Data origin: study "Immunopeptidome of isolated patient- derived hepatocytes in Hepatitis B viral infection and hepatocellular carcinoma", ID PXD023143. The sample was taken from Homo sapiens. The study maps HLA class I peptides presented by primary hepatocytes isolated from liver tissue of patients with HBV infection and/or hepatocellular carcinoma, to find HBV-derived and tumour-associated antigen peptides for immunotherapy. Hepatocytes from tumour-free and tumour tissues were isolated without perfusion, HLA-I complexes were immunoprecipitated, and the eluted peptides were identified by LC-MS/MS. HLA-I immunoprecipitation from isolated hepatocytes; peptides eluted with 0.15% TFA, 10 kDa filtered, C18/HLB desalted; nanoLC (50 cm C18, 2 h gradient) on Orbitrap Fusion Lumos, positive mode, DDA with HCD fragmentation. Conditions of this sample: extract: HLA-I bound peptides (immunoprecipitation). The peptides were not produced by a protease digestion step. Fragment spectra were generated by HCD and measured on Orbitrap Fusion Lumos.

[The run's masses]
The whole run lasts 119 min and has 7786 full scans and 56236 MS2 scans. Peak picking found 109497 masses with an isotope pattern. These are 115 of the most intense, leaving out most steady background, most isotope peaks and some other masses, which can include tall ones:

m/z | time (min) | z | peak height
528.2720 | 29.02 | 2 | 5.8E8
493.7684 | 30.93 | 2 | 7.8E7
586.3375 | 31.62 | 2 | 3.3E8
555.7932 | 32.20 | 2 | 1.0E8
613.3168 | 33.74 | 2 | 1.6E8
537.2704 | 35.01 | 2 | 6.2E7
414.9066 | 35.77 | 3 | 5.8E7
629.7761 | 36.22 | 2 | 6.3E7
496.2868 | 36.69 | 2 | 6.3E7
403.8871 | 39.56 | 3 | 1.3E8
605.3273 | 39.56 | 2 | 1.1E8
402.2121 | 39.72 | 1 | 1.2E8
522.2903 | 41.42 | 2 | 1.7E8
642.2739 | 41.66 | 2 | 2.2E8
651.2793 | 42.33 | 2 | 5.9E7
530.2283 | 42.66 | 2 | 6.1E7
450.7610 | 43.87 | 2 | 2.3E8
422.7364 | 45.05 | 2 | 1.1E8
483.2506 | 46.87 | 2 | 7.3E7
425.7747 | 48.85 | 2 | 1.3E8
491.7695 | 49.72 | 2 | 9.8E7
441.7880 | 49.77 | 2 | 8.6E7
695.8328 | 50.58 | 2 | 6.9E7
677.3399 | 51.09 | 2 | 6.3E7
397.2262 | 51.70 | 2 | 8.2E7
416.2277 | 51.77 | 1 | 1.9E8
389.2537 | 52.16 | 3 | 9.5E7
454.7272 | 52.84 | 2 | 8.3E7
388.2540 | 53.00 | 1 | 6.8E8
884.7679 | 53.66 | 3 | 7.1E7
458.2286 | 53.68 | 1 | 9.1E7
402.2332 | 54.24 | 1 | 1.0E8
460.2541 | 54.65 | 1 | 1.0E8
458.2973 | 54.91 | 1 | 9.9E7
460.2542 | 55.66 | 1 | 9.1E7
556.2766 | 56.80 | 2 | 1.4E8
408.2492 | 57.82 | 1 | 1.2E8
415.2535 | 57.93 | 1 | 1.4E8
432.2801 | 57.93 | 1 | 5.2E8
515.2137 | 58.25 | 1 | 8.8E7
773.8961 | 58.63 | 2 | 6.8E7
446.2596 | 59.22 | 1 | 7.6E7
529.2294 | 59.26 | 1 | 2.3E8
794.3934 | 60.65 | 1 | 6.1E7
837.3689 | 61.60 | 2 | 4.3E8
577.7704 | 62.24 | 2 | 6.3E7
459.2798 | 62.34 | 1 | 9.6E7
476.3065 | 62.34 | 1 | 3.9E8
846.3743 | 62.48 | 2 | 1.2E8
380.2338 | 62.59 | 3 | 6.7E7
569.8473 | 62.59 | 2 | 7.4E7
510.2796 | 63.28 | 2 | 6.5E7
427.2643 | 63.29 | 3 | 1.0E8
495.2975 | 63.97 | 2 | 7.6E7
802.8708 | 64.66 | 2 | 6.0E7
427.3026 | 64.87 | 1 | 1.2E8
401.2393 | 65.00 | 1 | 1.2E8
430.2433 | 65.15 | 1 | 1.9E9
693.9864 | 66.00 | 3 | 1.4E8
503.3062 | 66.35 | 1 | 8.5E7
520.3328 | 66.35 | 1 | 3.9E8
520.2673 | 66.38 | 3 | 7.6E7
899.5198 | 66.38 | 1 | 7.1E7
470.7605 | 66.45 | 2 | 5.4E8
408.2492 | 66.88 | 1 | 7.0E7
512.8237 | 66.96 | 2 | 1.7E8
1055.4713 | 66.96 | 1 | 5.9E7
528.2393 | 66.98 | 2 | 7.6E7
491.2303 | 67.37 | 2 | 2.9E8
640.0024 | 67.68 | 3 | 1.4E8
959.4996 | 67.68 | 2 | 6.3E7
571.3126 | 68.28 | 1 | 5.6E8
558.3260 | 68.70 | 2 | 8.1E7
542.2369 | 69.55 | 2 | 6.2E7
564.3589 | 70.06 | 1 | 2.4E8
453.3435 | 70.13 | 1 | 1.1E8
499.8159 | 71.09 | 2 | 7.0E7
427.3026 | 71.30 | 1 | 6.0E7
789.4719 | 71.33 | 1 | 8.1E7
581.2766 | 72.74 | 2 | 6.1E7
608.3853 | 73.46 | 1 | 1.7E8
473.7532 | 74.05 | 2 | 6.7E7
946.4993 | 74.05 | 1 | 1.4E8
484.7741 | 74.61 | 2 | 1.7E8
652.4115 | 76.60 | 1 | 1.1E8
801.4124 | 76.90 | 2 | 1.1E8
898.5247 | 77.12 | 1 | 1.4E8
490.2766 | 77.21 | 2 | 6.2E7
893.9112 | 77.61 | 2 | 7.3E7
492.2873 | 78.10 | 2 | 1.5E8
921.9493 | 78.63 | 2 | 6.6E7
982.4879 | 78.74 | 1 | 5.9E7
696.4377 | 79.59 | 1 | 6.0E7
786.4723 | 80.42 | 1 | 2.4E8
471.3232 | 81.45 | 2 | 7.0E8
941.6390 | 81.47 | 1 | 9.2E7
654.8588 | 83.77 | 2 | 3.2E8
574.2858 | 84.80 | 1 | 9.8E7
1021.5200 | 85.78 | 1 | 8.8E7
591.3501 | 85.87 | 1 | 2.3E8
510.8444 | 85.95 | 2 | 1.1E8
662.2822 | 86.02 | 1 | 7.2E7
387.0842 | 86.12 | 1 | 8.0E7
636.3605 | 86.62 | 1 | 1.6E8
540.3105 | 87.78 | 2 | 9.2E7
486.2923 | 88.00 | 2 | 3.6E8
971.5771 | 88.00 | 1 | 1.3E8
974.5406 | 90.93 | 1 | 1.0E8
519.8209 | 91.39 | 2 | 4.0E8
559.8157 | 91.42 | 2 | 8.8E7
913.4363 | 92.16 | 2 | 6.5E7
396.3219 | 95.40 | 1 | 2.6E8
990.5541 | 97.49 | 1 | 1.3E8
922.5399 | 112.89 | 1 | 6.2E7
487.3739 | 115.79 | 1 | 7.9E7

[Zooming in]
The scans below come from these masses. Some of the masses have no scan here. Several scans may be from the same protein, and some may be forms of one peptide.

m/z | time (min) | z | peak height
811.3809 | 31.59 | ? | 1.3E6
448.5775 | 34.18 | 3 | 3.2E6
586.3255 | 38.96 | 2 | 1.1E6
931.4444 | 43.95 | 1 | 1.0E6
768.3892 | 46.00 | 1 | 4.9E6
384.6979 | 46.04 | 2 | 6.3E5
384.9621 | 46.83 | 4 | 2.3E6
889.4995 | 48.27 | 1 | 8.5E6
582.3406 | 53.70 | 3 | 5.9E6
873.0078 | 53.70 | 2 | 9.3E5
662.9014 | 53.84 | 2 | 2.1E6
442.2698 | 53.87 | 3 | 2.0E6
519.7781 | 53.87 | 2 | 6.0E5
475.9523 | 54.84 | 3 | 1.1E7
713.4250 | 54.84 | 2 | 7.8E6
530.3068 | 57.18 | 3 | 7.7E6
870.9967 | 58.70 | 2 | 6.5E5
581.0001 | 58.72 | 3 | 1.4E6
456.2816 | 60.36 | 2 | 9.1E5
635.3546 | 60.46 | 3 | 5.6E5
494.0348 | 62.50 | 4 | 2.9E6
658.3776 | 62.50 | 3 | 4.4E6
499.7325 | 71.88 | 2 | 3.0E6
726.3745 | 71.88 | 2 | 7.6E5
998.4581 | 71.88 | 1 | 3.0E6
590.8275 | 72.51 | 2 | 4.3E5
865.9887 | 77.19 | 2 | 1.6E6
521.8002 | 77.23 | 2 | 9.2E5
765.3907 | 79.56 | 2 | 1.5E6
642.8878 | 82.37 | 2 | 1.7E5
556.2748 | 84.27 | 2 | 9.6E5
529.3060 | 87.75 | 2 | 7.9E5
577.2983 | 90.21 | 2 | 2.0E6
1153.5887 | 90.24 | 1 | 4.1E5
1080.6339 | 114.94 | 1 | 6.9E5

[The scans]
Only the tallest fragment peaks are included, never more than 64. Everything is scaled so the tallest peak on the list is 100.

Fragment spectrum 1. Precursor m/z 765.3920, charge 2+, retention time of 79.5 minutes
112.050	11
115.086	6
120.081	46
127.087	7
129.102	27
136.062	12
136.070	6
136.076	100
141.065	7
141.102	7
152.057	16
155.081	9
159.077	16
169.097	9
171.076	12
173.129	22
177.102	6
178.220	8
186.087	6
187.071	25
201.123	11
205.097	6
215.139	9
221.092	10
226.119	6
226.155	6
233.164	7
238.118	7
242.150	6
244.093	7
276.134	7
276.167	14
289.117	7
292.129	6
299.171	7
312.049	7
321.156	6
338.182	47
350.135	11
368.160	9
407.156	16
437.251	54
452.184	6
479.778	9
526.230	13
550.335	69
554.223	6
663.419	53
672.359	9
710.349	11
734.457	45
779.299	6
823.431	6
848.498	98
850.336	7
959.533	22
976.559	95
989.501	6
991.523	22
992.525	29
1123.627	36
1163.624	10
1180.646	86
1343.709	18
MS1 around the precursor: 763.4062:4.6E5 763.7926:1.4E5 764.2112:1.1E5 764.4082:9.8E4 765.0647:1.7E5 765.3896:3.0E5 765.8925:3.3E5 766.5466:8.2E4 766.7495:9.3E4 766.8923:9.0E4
Interpreted peaks:
| m/z | ion |
|---|---|
| 136.076 | imm(Y) |
| 848.498 | y7+ |
| 976.559 | y8+ |
| 1180.646 | y10+ |
| 550.335 | y4+ |
| 437.251 | y3+ |
| 663.419 | y5+ |
| 338.182 | y2+ |
| 120.081 | imm(F) |
| 734.457 | y6+ |
| 1123.627 | y9+ |
| 187.071 | b2+ |
| 959.533 | y8-NH3+ |
| 1343.709 | y11+ |
| 159.077 | a2+ |
| 407.156 | b4+ |
| 526.230 | a5+ |
| 350.135 | b3+ |
| 1163.624 | y10-NH3+ |
| 221.092 | int YG |
| 672.359 | y11++ |
| 368.160 | int YGF |
| 276.134 | int FQ |
| 299.171 | int NAL |
| 850.336 | b8-NH3+ |
| 177.102 | int GF-CO |
| 186.087 | int NA |
| 205.097 | int GF |
| 779.299 | b7-NH3+ |
| 321.156 | y2-NH3+ |
| 554.223 | b5+ |
Proposed peptides:
* GEYGFQNALIVRY, 99%

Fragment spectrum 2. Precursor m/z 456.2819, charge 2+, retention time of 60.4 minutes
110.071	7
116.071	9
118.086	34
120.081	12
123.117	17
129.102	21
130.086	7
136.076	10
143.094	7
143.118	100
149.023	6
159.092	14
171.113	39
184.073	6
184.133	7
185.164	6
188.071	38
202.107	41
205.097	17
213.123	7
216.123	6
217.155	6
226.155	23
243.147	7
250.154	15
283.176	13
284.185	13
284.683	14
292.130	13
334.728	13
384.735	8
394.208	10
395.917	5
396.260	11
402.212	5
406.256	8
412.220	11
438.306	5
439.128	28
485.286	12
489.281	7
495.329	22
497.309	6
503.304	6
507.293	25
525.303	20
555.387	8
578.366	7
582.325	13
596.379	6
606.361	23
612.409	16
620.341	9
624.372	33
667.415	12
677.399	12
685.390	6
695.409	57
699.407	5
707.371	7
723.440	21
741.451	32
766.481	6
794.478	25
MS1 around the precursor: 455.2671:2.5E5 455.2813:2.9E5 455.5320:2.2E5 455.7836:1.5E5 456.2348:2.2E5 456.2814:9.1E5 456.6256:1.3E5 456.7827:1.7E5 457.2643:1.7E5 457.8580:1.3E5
Interpreted peaks:
| m/z | ion |
|---|---|
| 143.118 | a2+ |
| 695.409 | b7+ |
| 171.113 | b2+ |
| 118.086 | y1+ |
| 741.451 | y7+ |
| 794.478 | b8+ |
| 723.440 | y7-H2O+ |
| 612.409 | y6+ |
| 582.325 | b6+ |
| 283.176 | int GPK |
| 677.399 | b7-H2O+ |
| 667.415 | a7+ |
| 396.260 | int GPKL |
| 412.220 | int EGPK |
| 555.387 | y5+ |
| 217.155 | y2+ |
| 766.481 | a8+ |
| 438.306 | int PKLV |
Proposed peptides:
* AVEGPKLVV, 99%

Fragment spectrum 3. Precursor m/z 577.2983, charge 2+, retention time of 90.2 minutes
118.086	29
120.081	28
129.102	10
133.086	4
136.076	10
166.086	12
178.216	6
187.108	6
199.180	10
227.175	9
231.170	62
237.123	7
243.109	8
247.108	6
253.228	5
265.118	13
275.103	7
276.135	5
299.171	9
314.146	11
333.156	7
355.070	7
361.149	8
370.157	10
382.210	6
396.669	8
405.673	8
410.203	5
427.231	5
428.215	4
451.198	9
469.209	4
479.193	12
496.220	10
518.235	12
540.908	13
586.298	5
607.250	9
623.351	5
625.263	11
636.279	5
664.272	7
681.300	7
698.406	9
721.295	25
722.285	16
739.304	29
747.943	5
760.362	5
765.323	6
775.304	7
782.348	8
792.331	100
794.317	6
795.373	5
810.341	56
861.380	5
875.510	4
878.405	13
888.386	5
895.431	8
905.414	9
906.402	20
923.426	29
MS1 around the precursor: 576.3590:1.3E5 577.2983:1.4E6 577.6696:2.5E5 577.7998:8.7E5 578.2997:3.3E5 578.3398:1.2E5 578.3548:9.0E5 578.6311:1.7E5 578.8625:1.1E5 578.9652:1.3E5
Interpreted peaks:
| m/z | ion |
|---|---|
| 792.331 | b7-H2O+ |
| 231.170 | y2+ |
| 810.341 | b7+ |
| 923.426 | b8+ |
| 739.304 | b6+ |
| 118.086 | y1+ |
| 120.081 | imm(F) |
| 721.295 | b6-H2O+ |
| 906.402 | b8-NH3+ |
| 722.285 | b6-NH3+ |
| 265.118 | a2+ |
| 479.193 | b4-H2O+ |
| 625.263 | b5+ |
| 314.146 | int QNA |
| 136.076 | imm(Y) |
| 496.220 | int YGFQ |
| 199.180 | int LI-CO |
| 227.175 | int LI |
| 607.250 | b5-H2O+ |
| 905.414 | b8-H2O+ |
| 299.171 | int NAL |
| 895.431 | a8+ |
| 243.109 | int QN |
| 782.348 | a7+ |
| 333.156 | int GFQ |
| 275.103 | b2-H2O+ |
| 427.231 | int QNAL |
| 276.135 | int FQ |
Proposed peptides:
* EYGFQNALIV, 99%

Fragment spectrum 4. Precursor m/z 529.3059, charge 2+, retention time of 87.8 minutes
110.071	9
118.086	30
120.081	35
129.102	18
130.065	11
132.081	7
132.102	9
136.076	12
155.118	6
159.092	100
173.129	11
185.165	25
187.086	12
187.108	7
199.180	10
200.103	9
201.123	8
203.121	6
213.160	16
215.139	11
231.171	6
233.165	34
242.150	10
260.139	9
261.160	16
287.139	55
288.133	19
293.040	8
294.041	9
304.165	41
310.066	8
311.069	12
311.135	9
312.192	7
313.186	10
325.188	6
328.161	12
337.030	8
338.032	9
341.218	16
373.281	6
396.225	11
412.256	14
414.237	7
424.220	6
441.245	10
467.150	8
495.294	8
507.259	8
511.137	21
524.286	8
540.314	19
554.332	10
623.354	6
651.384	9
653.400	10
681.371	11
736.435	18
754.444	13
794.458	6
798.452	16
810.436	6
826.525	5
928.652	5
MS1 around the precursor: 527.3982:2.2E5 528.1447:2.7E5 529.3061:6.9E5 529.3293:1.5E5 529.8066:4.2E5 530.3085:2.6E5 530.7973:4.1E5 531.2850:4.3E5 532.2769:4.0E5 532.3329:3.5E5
Interpreted peaks:
| m/z | ion |
|---|---|
| 159.092 | imm(W) |
| 304.165 | y2+ |
| 118.086 | y1+ |
| 185.165 | a2+ |
| 540.314 | b5+ |
| 736.435 | b7-H2O+ |
| 341.218 | b3+ |
| 213.160 | b2+ |
| 412.256 | b4+ |
| 754.444 | b7+ |
| 328.161 | int QAQ |
| 441.245 | int LQAQ |
| 653.400 | b6+ |
| 313.186 | int LQA |
| 414.237 | int AQLT |
Proposed peptides:
* VLQAQLTWV, 99%

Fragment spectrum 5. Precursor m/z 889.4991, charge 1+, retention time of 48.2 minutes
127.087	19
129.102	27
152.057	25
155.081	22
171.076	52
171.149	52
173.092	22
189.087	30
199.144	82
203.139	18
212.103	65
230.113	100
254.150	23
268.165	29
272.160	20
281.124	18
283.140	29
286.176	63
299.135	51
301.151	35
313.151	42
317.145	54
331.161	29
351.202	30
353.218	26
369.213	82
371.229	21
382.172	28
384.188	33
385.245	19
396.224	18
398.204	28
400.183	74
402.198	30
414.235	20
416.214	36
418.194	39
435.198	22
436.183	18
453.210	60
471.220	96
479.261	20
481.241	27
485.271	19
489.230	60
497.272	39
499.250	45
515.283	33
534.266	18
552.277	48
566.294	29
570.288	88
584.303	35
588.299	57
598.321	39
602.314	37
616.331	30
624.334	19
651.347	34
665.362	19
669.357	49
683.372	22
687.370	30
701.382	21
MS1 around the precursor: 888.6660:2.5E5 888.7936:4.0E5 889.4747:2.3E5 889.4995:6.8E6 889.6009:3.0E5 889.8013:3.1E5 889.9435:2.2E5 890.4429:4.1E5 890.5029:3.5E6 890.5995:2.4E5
Interpreted peaks:
| m/z | ion |
|---|---|
| 199.144 | b2+ |
| 369.213 | b4-H2O+ |
| 286.176 | b3+ |
| 317.145 | int STQ |
| 171.149 | a2+ |
| 299.135 | int STQ-H2O |
| 669.357 | b7-H2O+ |
| 313.151 | int TQT-H2O |
| 418.194 | int STQT |
| 497.272 | b5-H2O+ |
| 598.321 | b6-H2O+ |
| 416.214 | int VSTQ |
| 301.151 | int QTA |
| 515.283 | b5+ |
| 616.331 | b6+ |
| 687.370 | b7+ |
| 402.198 | int TQTA |
| 331.161 | int TQT |
| 283.140 | int QTA-H2O |
| 414.235 | int QTAL |
| 485.271 | y5-H2O+ |
| 203.139 | y2+ |
Proposed peptides:
* VVSTQTALA, 90%

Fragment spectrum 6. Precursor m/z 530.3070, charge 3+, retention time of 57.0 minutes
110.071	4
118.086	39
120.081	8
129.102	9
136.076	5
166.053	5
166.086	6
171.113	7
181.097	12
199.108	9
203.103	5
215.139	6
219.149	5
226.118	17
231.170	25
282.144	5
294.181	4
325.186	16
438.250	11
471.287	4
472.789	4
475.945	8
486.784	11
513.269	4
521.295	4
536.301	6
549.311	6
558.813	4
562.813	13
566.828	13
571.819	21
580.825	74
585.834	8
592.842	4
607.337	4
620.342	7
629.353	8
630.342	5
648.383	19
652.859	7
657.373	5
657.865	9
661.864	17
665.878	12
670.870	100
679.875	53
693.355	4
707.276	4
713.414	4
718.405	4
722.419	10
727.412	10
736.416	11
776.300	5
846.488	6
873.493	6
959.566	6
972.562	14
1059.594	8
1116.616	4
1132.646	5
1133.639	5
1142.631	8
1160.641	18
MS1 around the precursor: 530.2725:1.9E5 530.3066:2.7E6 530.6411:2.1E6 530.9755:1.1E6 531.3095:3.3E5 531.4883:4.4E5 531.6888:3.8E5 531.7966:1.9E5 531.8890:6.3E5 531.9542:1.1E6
Interpreted peaks:
| m/z | ion |
|---|---|
| 670.870 | b12-H2O++ |
| 580.825 | b10++ |
| 679.875 | b12++ |
| 118.086 | y1+ |
| 231.170 | y2+ |
| 571.819 | b10-H2O++ |
| 648.383 | b5+ |
| 1160.641 | b10+ |
| 226.118 | int PQ |
| 325.186 | int VPQ |
| 972.562 | b8+ |
| 181.097 | int TP-H2O |
| 736.416 | b13++ |
| 486.784 | b8++ |
| 199.108 | int TP |
| 629.353 | b11++ |
| 1142.631 | b10-H2O+ |
| 1059.594 | b9+ |
| 171.113 | int TP-CO |
| 620.342 | b11-H2O++ |
| 873.493 | b7+ |
| 549.311 | b4+ |
| 215.139 | int TL |
| 136.076 | imm(Y) |
| 1133.639 | a10+ isotope |
| 1132.646 | a10+ |
| 513.269 | int PQVST |
| 521.295 | b9-H2O++ |
Proposed peptides:
* YTRKVPQVSTPTLV, 99%

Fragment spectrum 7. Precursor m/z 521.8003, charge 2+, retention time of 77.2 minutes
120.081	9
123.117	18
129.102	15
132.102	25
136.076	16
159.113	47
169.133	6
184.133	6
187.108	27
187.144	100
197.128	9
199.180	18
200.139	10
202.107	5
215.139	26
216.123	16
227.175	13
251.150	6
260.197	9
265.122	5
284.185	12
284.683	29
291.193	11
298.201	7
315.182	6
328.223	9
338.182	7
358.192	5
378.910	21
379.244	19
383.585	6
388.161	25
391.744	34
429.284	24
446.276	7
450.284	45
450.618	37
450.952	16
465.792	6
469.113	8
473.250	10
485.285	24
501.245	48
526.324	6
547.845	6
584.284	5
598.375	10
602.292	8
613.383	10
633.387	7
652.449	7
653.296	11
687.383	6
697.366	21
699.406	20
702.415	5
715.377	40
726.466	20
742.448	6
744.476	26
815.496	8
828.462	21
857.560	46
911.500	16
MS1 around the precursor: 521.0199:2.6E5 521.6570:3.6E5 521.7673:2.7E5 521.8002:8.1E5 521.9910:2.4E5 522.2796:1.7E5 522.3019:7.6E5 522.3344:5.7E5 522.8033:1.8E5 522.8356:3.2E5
Interpreted peaks:
| m/z | ion |
|---|---|
| 187.144 | a2+ |
| 501.245 | int LYSH |
| 715.377 | b6+ |
| 215.139 | b2+ |
| 388.161 | int YSH |
| 132.102 | y1+ |
| 828.462 | y7+ |
| 697.366 | b6-H2O+ |
| 136.076 | imm(Y) |
| 911.500 | b8+ |
| 328.223 | y3+ |
| 197.128 | b2-H2O+ |
| 602.292 | b5+ |
| 338.182 | int SHL |
| 687.383 | a6+ |
| 584.284 | b5-H2O+ |
| 358.192 | b6++ |
Proposed peptides:
* TLYSHLPVI, 95%

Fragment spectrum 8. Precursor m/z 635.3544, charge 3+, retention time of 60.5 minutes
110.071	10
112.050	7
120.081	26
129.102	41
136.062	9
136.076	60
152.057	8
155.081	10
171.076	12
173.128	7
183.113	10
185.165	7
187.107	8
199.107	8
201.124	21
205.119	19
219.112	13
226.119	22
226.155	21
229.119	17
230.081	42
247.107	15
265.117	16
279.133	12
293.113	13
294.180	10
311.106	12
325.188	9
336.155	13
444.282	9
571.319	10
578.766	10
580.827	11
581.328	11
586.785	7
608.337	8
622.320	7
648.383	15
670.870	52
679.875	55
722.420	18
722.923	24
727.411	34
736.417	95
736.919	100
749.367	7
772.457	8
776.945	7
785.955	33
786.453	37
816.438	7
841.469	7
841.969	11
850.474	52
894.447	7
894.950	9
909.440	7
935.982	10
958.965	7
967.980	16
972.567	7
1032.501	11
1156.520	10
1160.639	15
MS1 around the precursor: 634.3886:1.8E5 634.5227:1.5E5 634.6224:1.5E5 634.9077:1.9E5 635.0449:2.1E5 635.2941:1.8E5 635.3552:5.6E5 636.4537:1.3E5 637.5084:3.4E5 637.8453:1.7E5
Compared with scan 6, this peptide measures about 315.14 Da heavier. Recurring here: that scan's b5+, b8+, b10+, b10++, b12++ and b13++.
Interpreted peaks:
| m/z | ion |
|---|---|
| 736.919 | b13++ isotope |
| 736.417 | b13++ |
| 136.076 | imm(Y) |
| 679.875 | b12++ |
| 850.474 | b15++ |
| 670.870 | b12-H2O++ |
| 786.453 | b14++ isotope |
| 785.955 | b14++ |
| 226.119 | int PQ |
| 201.124 | int VE-CO |
| 205.119 | y2+ |
| 229.119 | int VE |
| 265.117 | b2+ |
| 1160.639 | b10+ |
| 648.383 | b5+ |
| 247.107 | b2-H2O+ |
| 841.969 | b15-H2O++ isotope |
| 581.328 | b10++ isotope |
| 580.827 | b10++ |
| 325.188 | int VPQ |
| 199.107 | int TP |
| 187.107 | y2-H2O+ |
| 776.945 | b14-H2O++ |
| 972.567 | b8+ |
| 841.469 | b15-H2O++ |
Proposed peptides:
* YTRKVPQVSTPTLVEVS, 99%

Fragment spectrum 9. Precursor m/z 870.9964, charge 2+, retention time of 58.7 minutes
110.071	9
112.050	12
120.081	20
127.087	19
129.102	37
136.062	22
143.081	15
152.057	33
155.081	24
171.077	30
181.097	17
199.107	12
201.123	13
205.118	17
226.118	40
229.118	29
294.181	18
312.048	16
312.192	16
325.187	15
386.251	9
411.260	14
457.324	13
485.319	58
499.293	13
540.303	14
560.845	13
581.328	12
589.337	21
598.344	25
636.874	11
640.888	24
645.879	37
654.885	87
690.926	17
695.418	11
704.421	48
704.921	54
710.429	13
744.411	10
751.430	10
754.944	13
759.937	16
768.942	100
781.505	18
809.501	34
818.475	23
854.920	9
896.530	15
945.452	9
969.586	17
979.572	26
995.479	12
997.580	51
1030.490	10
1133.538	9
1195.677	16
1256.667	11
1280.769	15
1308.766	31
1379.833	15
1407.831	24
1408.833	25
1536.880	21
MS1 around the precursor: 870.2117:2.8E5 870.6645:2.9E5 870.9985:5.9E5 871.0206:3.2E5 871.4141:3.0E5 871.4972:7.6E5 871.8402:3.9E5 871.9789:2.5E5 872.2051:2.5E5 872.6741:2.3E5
Relative to scan 8, the neutral mass is about 163.06 Da lighter. Shared peaks include that scan's y2+. Shifted by that mass, divided by the ion's charge: that scan's b5+ to 485.319 (b4+ here), b8+ to 809.501 (b7+ here), b10+ to 997.580 (b9+ here), b10++ to 499.293 (b9++ here), b12++ to 598.344 (b11++ here).
Interpreted peaks:
| m/z | ion |
|---|---|
| 768.942 | b14++ |
| 654.885 | b12++ |
| 485.319 | b4+ |
| 704.921 | b13++ isotope |
| 997.580 | b9+ |
| 704.421 | b13++ |
| 226.118 | int PQ |
| 645.879 | b12-H2O++ |
| 809.501 | b7+ |
| 1308.766 | b12+ |
| 229.118 | int VE |
| 979.572 | b9-H2O+ |
| 1408.833 | b13+ isotope |
| 598.344 | b11++ |
| 1407.831 | b13+ |
| 818.475 | b15++ |
| 589.337 | b11-H2O++ |
| 1536.880 | b14+ |
| 781.505 | a7+ |
| 294.181 | int PTL-H2O |
| 205.118 | y2+ |
| 969.586 | a9+ |
| 181.097 | int TP-H2O |
| 759.937 | b14-H2O++ |
| 1195.677 | b11+ |
| 312.192 | int PTL |
| 896.530 | b8+ |
| 1280.769 | a12+ |
| 1379.833 | a13+ |
| 325.187 | int VPQ |
| 540.303 | int PTLVE |
| 411.260 | int PTLV |
| 201.123 | int VE-CO |
| 457.324 | a4+ |
| 499.293 | b9++ |
| 710.429 | b6+ |
| 199.107 | int TP |
| 695.418 | b13-H2O++ |
| 1256.667 | y12+ |
| 744.411 | y7+ |
| 386.251 | b3+ |
Proposed peptides:
* TRKVPQVSTPTLVEVS, 99%

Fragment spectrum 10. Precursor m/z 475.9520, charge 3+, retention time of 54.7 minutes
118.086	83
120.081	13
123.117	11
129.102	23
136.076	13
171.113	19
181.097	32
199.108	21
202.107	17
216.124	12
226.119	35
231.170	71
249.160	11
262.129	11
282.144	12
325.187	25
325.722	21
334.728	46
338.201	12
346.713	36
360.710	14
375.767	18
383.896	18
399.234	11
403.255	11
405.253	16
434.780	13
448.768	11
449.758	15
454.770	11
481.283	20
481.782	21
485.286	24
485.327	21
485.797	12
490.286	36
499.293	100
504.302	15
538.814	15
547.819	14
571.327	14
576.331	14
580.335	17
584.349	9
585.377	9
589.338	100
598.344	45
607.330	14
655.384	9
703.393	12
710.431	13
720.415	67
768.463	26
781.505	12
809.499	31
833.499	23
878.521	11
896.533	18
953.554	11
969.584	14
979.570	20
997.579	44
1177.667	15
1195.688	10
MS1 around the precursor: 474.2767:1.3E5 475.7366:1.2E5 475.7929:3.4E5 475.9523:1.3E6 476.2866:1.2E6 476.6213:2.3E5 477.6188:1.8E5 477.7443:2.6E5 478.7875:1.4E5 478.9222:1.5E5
Against scan 6, this peptide measures about 163.07 Da lighter. Recurring here: scan 6's y1+ and y2+. Shifted by that mass, divided by the ion's charge: scan 6's b7+ to 710.431 (b6+ here), b8+ to 809.499 (b7+ here), b8++ to 405.253 (b7++ here), b9+ to 896.533 (b8+ here), b10+ to 997.579 (b9+ here).
Interpreted peaks:
| m/z | ion |
|---|---|
| 499.293 | b9++ |
| 589.338 | b11-H2O++ |
| 118.086 | y1+ |
| 231.170 | y2+ |
| 598.344 | b11++ |
| 997.579 | b9+ |
| 346.713 | b6-H2O++ |
| 490.286 | b9-H2O++ |
| 226.119 | int PQ |
| 181.097 | int TP-H2O |
| 809.499 | b7+ |
| 325.187 | int VPQ |
| 199.108 | int TP |
| 979.570 | b9-H2O+ |
| 171.113 | int TP-CO |
| 896.533 | b8+ |
| 405.253 | b7++ |
| 538.814 | b10-H2O++ |
| 1177.667 | b11-H2O+ |
| 969.584 | a9+ |
| 576.331 | y11-NH3++ |
| 547.819 | b10++ |
| 710.431 | b6+ |
| 781.505 | a7+ |
| 448.768 | b8++ |
| 878.521 | b8-H2O+ |
| 1195.688 | b11+ |
Proposed peptides:
* TRKVPQVSTPTLV, 99%

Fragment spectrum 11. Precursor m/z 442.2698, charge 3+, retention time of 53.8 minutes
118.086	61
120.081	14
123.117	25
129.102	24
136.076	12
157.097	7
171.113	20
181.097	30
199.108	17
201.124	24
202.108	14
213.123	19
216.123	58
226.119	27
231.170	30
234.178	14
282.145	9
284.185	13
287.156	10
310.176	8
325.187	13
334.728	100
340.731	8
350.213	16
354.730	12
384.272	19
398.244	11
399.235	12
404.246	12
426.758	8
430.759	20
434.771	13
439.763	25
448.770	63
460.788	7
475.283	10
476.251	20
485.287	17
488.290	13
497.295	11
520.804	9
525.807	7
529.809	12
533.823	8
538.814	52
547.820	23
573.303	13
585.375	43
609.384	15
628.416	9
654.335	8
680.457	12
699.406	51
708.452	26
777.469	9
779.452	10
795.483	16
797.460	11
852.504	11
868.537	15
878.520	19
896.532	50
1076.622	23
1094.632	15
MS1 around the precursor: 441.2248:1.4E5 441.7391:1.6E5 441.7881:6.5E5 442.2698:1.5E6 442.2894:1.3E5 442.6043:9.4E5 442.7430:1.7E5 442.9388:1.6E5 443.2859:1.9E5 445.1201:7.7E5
Compared with scan 10, the neutral mass is about 101.05 Da lighter. The peaks in common include scan 10's y1+ and y2+. Shifted by that mass, divided by the ion's charge: that scan's b6+ to 609.384 (b5+ here), b7+ to 708.452 (b6+ here), b7++ to 354.730 (b6++ here), b8+ to 795.483 (b7+ here), b8++ to 398.244 (b7++ here).
Interpreted peaks:
| m/z | ion |
|---|---|
| 448.770 | b8++ |
| 118.086 | y1+ |
| 538.814 | b10-H2O++ |
| 896.532 | b8+ |
| 231.170 | y2+ |
| 708.452 | b6+ |
| 439.763 | b8-H2O++ |
| 547.820 | b10++ |
| 1076.622 | b10-H2O+ |
| 384.272 | b3+ |
| 878.520 | b8-H2O+ |
| 795.483 | b7+ |
| 609.384 | b5+ |
| 1094.632 | b10+ |
| 868.537 | a8+ |
| 488.290 | b9-H2O++ |
| 325.187 | int VPQ |
| 680.457 | a6+ |
| 354.730 | b6++ |
| 497.295 | b9++ |
| 398.244 | b7++ |
| 777.469 | b7-H2O+ |
Proposed peptides:
* RKVPQVSTPTLV, 99%

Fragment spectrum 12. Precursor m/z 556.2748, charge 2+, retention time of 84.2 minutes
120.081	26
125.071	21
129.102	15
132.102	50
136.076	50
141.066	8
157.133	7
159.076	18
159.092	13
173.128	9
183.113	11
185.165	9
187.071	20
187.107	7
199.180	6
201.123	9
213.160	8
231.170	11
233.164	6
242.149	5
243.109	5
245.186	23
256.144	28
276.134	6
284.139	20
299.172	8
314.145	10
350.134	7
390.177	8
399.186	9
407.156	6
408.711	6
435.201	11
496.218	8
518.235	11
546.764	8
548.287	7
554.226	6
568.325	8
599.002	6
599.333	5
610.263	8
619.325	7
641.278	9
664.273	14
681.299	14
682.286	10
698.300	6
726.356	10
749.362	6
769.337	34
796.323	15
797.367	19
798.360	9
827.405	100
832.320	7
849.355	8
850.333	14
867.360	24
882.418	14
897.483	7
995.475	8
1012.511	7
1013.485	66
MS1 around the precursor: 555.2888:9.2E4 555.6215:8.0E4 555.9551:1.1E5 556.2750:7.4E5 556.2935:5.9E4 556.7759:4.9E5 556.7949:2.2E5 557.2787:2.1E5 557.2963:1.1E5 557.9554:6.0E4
Relative to scan 1, this peptide measures about 418.23 Da lighter. The peaks in common include that scan's b2+, b3+, b4+ and b5+. Shifted by that mass: scan 1's y4+ to 132.102 (y1+ here), y5+ to 245.186 (y2+ here).
Interpreted peaks:
| m/z | ion |
|---|---|
| 136.076 | imm(Y) |
| 132.102 | y1+ |
| 120.081 | imm(F) |
| 867.360 | b8+ |
| 245.186 | y2+ |
| 187.071 | b2+ |
| 159.076 | a2+ |
| 796.323 | b7+ |
| 664.273 | b6-H2O+ |
| 850.333 | b8-NH3+ |
| 314.145 | int QNA |
| 682.286 | b6+ |
| 496.218 | int YGFQ |
| 390.177 | int FQN |
| 299.172 | int NAL |
| 849.355 | b8-H2O+ |
| 350.134 | b3+ |
| 554.226 | b5+ |
| 407.156 | b4+ |
Proposed peptides:
* GEYGFQNALI, 99%

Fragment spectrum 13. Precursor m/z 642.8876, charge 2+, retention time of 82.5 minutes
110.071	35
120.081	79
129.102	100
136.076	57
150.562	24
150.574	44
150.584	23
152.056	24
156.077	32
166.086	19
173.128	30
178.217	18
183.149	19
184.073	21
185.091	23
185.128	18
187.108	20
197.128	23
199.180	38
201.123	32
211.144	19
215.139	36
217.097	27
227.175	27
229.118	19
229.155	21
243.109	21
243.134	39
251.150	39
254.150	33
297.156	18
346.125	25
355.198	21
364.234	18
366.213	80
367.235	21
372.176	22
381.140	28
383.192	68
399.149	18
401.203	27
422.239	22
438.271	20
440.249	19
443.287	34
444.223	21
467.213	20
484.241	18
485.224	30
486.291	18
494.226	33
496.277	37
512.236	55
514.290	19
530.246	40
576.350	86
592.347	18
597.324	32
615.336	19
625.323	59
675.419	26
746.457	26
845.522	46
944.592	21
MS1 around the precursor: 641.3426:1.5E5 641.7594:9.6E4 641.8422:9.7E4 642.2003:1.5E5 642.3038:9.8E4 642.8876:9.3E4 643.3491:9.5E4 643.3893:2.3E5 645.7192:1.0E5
Interpreted peaks:
| m/z | ion |
|---|---|
| 129.102 | a2+ |
| 576.350 | y5+ |
| 366.213 | y3+ |
| 845.522 | y8+ |
| 251.150 | y2-H2O+ |
| 110.071 | imm(H) |
| 254.150 | b3+ |
| 156.077 | y1+ |
| 746.457 | y7+ |
| 675.419 | y6+ |
| 422.239 | b5-H2O+ |
| 367.235 | int VAVP |
| 944.592 | y9+ |
| 440.249 | b5+ |
| 592.347 | b7-H2O+ |
Proposed peptides:
* VGPSVVAVPLPLH, 99%

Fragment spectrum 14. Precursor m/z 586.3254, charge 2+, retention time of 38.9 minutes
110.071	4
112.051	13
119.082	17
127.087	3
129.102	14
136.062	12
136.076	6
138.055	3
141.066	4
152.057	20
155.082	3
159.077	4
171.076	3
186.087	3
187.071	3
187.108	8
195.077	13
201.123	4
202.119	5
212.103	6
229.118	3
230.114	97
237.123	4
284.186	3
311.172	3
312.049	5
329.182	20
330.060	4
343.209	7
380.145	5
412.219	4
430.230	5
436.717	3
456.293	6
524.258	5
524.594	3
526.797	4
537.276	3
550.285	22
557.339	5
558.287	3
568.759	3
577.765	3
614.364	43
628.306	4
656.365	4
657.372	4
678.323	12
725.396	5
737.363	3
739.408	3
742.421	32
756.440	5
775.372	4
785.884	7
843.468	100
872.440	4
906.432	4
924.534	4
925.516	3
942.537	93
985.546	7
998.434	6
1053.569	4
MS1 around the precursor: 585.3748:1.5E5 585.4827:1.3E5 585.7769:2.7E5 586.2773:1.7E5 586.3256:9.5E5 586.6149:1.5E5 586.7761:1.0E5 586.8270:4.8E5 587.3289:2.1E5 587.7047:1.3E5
Interpreted peaks:
| m/z | ion |
|---|---|
| 843.468 | y8+ |
| 230.114 | b2+ |
| 942.537 | y9+ |
| 614.364 | y6+ |
| 742.421 | y7+ |
| 329.182 | b3+ |
| 187.108 | y2+ |
| 343.209 | y3+ |
| 985.546 | b9+ |
| 456.293 | y4+ |
| 212.103 | b2-H2O+ |
| 557.339 | y5+ |
| 725.396 | y7-NH3+ |
| 202.119 | a2+ |
| 430.230 | b4+ |
| 201.123 | int VT |
| 412.219 | b4-H2O+ |
| 924.534 | y9-H2O+ |
| 159.077 | int GT |
| 1053.569 | y10-NH3+ |
| 141.066 | int GT-H2O |
| 526.797 | y10-H2O++ |
| 925.516 | y9-NH3+ |
| 311.172 | b3-H2O+ |
| 558.287 | b5+ |
| 186.087 | int QG |
Proposed peptides:
* TQVTQGTIRPA, 99%

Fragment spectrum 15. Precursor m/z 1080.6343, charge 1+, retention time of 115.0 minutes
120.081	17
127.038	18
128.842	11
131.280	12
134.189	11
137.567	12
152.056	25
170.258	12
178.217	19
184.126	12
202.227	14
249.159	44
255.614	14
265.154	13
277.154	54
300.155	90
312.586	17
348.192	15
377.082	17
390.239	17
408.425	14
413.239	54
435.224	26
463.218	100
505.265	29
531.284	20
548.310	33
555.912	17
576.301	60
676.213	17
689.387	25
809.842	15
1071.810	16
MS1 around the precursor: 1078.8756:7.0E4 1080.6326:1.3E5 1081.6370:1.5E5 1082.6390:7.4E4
Interpreted peaks:
| m/z | ion |
|---|---|
| 300.155 | int LDA |
| 576.301 | b5+ |
| 413.239 | int ILDA |
| 277.154 | b2+ |
| 249.159 | a2+ |
| 548.310 | a5+ |
| 505.265 | b4+ |
| 689.387 | b6+ |
| 120.081 | imm(F) |
| 390.239 | b3+ |
Proposed peptides:
* YILDAILFL, 85%
* anything else, 15%

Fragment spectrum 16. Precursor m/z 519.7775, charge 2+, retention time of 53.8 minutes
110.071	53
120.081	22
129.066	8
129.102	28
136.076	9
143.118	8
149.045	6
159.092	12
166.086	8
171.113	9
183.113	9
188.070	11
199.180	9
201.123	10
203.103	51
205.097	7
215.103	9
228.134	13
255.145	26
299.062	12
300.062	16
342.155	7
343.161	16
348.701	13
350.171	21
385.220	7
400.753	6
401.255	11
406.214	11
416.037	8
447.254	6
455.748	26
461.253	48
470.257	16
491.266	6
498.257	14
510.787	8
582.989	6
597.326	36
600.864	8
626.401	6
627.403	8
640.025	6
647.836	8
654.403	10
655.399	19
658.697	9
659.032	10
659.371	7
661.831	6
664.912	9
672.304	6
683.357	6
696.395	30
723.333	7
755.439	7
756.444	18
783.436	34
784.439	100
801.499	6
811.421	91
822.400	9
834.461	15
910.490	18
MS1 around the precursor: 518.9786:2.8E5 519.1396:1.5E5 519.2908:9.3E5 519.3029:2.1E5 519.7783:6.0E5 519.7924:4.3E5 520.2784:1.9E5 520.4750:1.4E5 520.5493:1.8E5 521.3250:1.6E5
Interpreted peaks:
| m/z | ion |
|---|---|
| 811.421 | y6+ |
| 110.071 | imm(H) |
| 597.326 | y4+ |
| 696.395 | y5+ |
| 455.748 | y7++ |
| 910.490 | y7+ |
| 343.161 | b4+ |
| 834.461 | b8+ |
| 498.257 | y3+ |
| 348.701 | y5++ |
| 228.134 | b3+ |
| 159.092 | imm(W) |
| 406.214 | y6++ |
| 129.066 | b2+ |
| 205.097 | y1+ |
| 342.155 | y2+ |
| 491.266 | y8++ |
Proposed peptides:
* GAVDVVRHW, 99%

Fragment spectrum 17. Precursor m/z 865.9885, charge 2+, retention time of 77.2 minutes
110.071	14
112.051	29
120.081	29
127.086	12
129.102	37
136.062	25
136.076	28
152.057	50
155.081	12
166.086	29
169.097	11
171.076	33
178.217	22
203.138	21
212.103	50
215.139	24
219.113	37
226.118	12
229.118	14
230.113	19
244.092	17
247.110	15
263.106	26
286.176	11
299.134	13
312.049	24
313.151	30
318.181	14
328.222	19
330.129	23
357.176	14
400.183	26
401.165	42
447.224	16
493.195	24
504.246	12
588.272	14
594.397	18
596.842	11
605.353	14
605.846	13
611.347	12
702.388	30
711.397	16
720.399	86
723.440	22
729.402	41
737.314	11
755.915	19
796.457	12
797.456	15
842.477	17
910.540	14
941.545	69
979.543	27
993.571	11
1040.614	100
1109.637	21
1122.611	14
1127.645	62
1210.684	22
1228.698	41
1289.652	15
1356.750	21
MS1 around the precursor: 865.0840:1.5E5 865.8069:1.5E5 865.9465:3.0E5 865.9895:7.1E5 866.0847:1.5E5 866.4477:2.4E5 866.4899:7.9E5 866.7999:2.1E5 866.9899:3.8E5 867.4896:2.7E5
Compared with scan 5, the neutral mass is about 841.47 Da heavier. The peaks in common include that scan's y2+. Moved by the same mass: that scan's b2+ to 1040.614 (b10+ here), b3+ to 1127.645 (b11+ here), b5+ to 1356.750 (b13+ here).
Interpreted peaks:
| m/z | ion |
|---|---|
| 1040.614 | b10+ |
| 720.399 | b14-H2O++ |
| 941.545 | b9+ |
| 1127.645 | b11+ |
| 212.103 | int TQ-H2O |
| 1228.698 | b12+ |
| 219.113 | b2+ |
| 120.081 | imm(F) |
| 1210.684 | b12-H2O+ |
| 203.138 | y2+ |
| 1356.750 | b13+ |
| 1109.637 | b11-H2O+ |
| 230.113 | int TQ |
| 755.915 | b15-H2O++ |
| 842.477 | b8+ |
| 447.224 | b4+ |
| 357.176 | int AVEG |
| 229.118 | int VE |
| 318.181 | b3+ |
| 605.846 | b12-H2O++ |
| 504.246 | b5+ |
| 155.081 | int GP |
| 127.086 | int GP-CO |
| 286.176 | int VVS |
Proposed peptides:
* FAVEGPKLVVSTQTALA, 99%

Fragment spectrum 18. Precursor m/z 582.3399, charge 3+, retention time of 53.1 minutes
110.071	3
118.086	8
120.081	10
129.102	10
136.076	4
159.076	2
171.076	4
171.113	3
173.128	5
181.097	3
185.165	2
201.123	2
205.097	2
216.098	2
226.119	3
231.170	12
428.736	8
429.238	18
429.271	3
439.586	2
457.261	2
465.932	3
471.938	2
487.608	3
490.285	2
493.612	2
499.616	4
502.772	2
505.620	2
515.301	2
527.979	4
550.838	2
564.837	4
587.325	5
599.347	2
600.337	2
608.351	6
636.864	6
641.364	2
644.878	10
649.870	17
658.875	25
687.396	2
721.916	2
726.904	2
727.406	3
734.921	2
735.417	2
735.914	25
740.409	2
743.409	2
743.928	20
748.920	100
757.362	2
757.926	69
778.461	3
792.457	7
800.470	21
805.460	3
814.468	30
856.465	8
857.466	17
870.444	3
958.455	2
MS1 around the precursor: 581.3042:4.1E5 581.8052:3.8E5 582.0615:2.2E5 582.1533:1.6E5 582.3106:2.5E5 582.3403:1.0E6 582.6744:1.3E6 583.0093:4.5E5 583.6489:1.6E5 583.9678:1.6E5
Compared with scan 6, this peptide measures about 156.10 Da heavier. The peaks in common include scan 6's y1+ and y2+. Moved by the same mass, divided by the ion's charge: scan 6's b8++ to 564.837 (b9++ here), b10++ to 658.875 (b11++ here), b12++ to 757.926 (b13++ here), b13++ to 814.468 (b14++ here).
Interpreted peaks:
| m/z | ion |
|---|---|
| 748.920 | b13-H2O++ |
| 757.926 | b13++ |
| 814.468 | b14++ |
| 658.875 | b11++ |
| 649.870 | b11-H2O++ |
| 231.170 | y2+ |
| 118.086 | y1+ |
| 608.351 | b10++ |
| 136.076 | imm(Y) |
| 564.837 | b9++ |
| 805.460 | b14-H2O++ |
| 429.271 | y4+ |
| 226.119 | int PQ |
| 515.301 | b8++ |
Proposed peptides:
* RYTRKVPQVSTPTLV, 90%

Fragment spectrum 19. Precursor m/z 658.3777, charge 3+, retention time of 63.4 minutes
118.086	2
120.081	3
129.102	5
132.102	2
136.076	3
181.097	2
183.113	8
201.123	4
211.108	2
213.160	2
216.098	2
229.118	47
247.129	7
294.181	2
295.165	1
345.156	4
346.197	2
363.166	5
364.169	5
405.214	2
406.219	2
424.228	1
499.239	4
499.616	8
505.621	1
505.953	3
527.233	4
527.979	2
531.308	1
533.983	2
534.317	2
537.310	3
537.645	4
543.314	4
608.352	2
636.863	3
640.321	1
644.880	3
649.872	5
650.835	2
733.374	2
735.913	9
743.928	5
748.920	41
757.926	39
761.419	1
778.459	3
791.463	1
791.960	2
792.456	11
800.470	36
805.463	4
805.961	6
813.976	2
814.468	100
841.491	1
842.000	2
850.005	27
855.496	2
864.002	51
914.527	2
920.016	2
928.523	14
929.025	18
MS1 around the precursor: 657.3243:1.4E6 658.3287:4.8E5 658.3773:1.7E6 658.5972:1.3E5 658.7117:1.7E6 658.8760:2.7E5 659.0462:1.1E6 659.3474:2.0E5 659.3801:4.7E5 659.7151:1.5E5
Against scan 18, the neutral mass is about 228.11 Da heavier. Shared peaks include scan 18's b10++, b13++, b14++ and y1+.
Interpreted peaks:
| m/z | ion |
|---|---|
| 814.468 | b14++ |
| 864.002 | b15++ |
| 229.118 | y2-H2O+ |
| 748.920 | b13-H2O++ |
| 757.926 | b13++ |
| 929.025 | b16++ isotope |
| 928.523 | b16++ |
| 247.129 | y2+ |
| 805.961 | b14-NH3++ |
| 649.872 | b11-H2O++ |
| 805.463 | b14-H2O++ |
| 136.076 | imm(Y) |
| 118.086 | y1+ |
| 855.496 | b15-NH3++ |
| 346.197 | y3+ |
| 213.160 | int LV |
| 920.016 | b16-NH3++ |
| 608.352 | b10++ |
Proposed peptides:
* RYTRKVPQVSTPTLVEV, 90%

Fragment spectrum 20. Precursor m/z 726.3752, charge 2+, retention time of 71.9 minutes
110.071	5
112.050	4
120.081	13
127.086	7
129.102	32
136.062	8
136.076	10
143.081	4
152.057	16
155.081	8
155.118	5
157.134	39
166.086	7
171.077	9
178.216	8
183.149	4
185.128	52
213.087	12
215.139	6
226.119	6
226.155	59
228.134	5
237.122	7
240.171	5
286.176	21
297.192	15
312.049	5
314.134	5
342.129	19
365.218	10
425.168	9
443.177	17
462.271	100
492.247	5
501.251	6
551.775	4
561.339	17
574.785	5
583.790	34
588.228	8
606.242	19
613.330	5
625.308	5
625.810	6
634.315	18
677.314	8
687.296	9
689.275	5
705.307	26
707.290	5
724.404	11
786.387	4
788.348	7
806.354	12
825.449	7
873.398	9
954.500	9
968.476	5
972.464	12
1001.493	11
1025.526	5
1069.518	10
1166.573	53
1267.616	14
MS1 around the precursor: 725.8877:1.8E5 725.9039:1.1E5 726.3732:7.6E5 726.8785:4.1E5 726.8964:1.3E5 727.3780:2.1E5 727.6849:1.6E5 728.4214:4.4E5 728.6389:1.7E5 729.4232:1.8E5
Interpreted peaks:
| m/z | ion |
|---|---|
| 462.271 | y4+ |
| 226.155 | int PK |
| 1166.573 | y10+ |
| 185.128 | b2+ |
| 157.134 | a2+ |
| 583.790 | y10++ |
| 705.307 | int PDETYV |
| 286.176 | b3+ |
| 606.242 | int PDETY |
| 342.129 | int PDE |
| 634.315 | y11++ |
| 561.339 | y5+ |
| 443.177 | int TPDE |
| 297.192 | int PKA |
| 1267.616 | y11+ |
| 120.081 | imm(F) |
| 972.464 | b9-H2O+ |
| 213.087 | int PD |
| 724.404 | y6+ |
| 136.076 | imm(Y) |
| 365.218 | y3+ |
| 1069.518 | y9+ |
| 873.398 | b8-H2O+ |
| 954.500 | y8+ |
| 237.122 | y2+ |
| 166.086 | y1+ |
| 825.449 | y7+ |
| 215.139 | int LT |
| 625.810 | y11-H2O++ isotope |
| 625.308 | y11-H2O++ |
| 314.134 | int TPD |
| 574.785 | y10-H2O++ |
Proposed peptides:
* ALTPDETYVPKAF, 99%

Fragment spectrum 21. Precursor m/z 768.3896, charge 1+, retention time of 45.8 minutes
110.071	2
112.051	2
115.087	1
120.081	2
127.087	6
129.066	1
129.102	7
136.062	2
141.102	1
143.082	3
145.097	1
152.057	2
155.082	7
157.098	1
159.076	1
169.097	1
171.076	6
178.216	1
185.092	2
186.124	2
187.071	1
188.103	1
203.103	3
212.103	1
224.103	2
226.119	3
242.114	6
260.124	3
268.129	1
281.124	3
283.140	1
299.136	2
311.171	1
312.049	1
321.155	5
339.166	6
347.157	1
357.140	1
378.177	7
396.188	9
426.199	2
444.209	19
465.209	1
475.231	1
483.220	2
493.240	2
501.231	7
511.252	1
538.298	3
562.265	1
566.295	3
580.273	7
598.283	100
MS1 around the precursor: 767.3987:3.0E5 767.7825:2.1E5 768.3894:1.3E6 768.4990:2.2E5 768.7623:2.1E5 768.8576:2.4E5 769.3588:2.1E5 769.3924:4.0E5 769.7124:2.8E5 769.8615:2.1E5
Interpreted peaks:
| m/z | ion |
|---|---|
| 598.283 | y7+ |
| 444.209 | y5+ |
| 396.188 | int PGSPG |
| 501.231 | y6+ |
| 580.273 | y7-H2O+ |
| 155.082 | int PG |
| 242.114 | y3-H2O+ |
| 127.087 | int PG-CO |
| 339.166 | y4-H2O+ |
| 203.103 | y2+ |
| 260.124 | y3+ |
| 566.295 | b7+ |
| 538.298 | a7+ |
| 299.136 | int GSPG |
| 185.092 | y2-H2O+ |
| 426.199 | y5-H2O+ |
| 483.220 | y6-H2O+ |
Proposed peptides:
* GLPGSPGSP, 98%

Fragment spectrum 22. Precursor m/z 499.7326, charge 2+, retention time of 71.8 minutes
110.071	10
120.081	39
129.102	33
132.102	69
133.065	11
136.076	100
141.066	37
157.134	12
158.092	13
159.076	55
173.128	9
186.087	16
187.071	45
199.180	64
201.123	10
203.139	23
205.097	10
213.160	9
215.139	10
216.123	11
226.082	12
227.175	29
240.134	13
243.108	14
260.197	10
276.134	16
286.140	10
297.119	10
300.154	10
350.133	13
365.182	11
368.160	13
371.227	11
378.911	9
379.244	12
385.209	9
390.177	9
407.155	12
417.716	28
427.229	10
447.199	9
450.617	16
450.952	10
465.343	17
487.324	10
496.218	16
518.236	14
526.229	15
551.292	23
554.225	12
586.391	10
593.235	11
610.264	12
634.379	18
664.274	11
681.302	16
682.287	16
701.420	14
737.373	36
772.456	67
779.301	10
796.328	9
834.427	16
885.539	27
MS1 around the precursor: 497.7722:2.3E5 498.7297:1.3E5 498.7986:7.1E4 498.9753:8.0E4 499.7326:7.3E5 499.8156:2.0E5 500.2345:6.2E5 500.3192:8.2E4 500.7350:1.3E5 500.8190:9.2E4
Relative to scan 12, this peptide measures about 113.08 Da lighter. Shared peaks include that scan's b2+, b3+, b4+, b5+, b6+, b7+ and y1+.
Interpreted peaks:
| m/z | ion |
|---|---|
| 136.076 | imm(Y) |
| 132.102 | y1+ |
| 159.076 | a2+ |
| 187.071 | b2+ |
| 120.081 | imm(F) |
| 203.139 | y2+ |
| 496.218 | int YGFQ |
| 682.287 | b6+ |
| 526.229 | a5+ |
| 350.133 | b3+ |
| 368.160 | int YGF |
| 407.155 | b4+ |
| 554.225 | b5+ |
| 664.274 | b6-H2O+ |
| 427.229 | y4-H2O+ |
| 300.154 | y3-NH3+ |
| 779.301 | b7-NH3+ |
| 796.328 | b7+ |
| 447.199 | int GFQN |
| 390.177 | int FQN |
Proposed peptides:
* GEYGFQNAL, 99%

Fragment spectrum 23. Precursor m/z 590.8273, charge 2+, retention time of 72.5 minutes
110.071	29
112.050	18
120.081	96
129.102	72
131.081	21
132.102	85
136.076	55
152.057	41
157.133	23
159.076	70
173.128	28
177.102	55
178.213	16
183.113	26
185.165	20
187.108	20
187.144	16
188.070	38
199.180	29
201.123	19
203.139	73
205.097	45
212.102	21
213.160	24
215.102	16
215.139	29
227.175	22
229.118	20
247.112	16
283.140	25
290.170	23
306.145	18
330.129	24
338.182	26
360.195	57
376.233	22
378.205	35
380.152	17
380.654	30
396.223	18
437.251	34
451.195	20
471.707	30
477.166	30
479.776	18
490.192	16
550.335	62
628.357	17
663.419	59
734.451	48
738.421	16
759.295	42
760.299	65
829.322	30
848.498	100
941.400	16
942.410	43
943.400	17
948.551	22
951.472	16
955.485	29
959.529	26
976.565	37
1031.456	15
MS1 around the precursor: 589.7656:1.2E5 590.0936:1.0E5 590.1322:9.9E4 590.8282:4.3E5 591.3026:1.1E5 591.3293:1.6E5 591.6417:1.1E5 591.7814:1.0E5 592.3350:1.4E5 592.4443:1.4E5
Compared with scan 1, this peptide measures about 349.13 Da lighter. The peaks in common include that scan's y2+, y3+, y4+, y5+, y6+, y7+ and y8+. Moved by the same mass: scan 1's b5+ to 205.097 (b2+ here).
Interpreted peaks:
| m/z | ion |
|---|---|
| 848.498 | y7+ |
| 120.081 | imm(F) |
| 550.335 | y4+ |
| 663.419 | y5+ |
| 136.076 | imm(Y) |
| 177.102 | a2+ |
| 734.451 | y6+ |
| 205.097 | b2+ |
| 976.565 | y8+ |
| 437.251 | y3+ |
| 338.182 | y2+ |
| 959.529 | y8-NH3+ |
Proposed peptides:
* GFQNALIVRY, 99%

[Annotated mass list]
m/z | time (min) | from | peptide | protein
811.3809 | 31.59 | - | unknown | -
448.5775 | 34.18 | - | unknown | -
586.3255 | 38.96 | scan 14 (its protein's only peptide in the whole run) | TQVTQGTIRPA | ANXA7 (rests on one peptide)
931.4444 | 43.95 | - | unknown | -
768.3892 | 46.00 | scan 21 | GLPGSPGSP | MARCO
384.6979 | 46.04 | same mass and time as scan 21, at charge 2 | GLPGSPGSP | MARCO
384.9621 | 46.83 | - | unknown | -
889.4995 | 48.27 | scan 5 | VVSTQTALA | ALB of Bos taurus, a contaminant
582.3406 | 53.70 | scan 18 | RYTRKVPQVSTPTLV | ALB of Bos taurus, a contaminant
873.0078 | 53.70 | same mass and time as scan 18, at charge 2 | RYTRKVPQVSTPTLV | ALB of Bos taurus, a contaminant
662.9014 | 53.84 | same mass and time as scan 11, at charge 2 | RKVPQVSTPTLV | ALB of Bos taurus, a contaminant
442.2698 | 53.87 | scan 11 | RKVPQVSTPTLV | ALB of Bos taurus, a contaminant
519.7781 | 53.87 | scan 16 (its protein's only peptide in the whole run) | GAVDVVRHW | PITPNM1 (or a close relative) (rests on one peptide)
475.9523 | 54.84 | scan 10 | TRKVPQVSTPTLV | ALB of Bos taurus, a contaminant
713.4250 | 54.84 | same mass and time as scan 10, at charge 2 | TRKVPQVSTPTLV | ALB of Bos taurus, a contaminant
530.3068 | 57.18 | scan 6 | YTRKVPQVSTPTLV | ALB of Bos taurus, a contaminant
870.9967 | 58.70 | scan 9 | TRKVPQVSTPTLVEVS | ALB of Bos taurus, a contaminant
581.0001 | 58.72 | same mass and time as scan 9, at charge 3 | TRKVPQVSTPTLVEVS | ALB of Bos taurus, a contaminant
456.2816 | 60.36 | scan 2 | AVEGPKLVV | ALB of Bos taurus, a contaminant
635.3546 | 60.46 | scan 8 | YTRKVPQVSTPTLVEVS | ALB of Bos taurus, a contaminant
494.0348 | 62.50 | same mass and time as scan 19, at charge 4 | RYTRKVPQVSTPTLVEV | ALB of Bos taurus, a contaminant
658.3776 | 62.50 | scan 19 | RYTRKVPQVSTPTLVEV | ALB of Bos taurus, a contaminant
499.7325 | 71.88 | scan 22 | GEYGFQNAL | ALB of Bos taurus, a contaminant
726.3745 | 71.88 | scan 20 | ALTPDETYVPKAF | ALB of Bos taurus, a contaminant
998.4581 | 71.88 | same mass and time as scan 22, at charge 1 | GEYGFQNAL | ALB of Bos taurus, a contaminant
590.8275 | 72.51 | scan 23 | GFQNALIVRY | ALB of Bos taurus, a contaminant
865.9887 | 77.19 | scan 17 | FAVEGPKLVVSTQTALA | ALB of Bos taurus, a contaminant
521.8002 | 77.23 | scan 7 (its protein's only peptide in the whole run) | TLYSHLPVI | DEPP1 (rests on one peptide)
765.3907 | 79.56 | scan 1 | GEYGFQNALIVRY | ALB of Bos taurus, a contaminant
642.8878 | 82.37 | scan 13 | VGPSVVAVPLPLH | AHSG of Bos taurus, a contaminant
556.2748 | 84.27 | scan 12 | GEYGFQNALI | ALB of Bos taurus, a contaminant
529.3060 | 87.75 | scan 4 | VLQAQLTWV | MARCO
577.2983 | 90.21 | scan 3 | EYGFQNALIV | ALB of Bos taurus, a contaminant
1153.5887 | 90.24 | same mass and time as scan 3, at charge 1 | EYGFQNALIV | ALB of Bos taurus, a contaminant
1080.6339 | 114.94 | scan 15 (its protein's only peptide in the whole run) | YILDAILFL | FCER1G (rests on one peptide)

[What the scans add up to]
- Scans 1, 2, 3, 5, 6, 8, 9, 10, 11, 12, 17, 18, 19, 20, 22 and 23: 16 peptides of Albumin (ALB, P02769, Bos taurus), a common contaminant. These scans cover residues 422-450, 513-525 and 591-607 of its 607 residues.
- Scans 4 and 21: 2 peptides of Macrophage receptor MARCO (MARCO, Q9UEW3). These scans cover residues 115-123 and 334-342 of its 520 residues.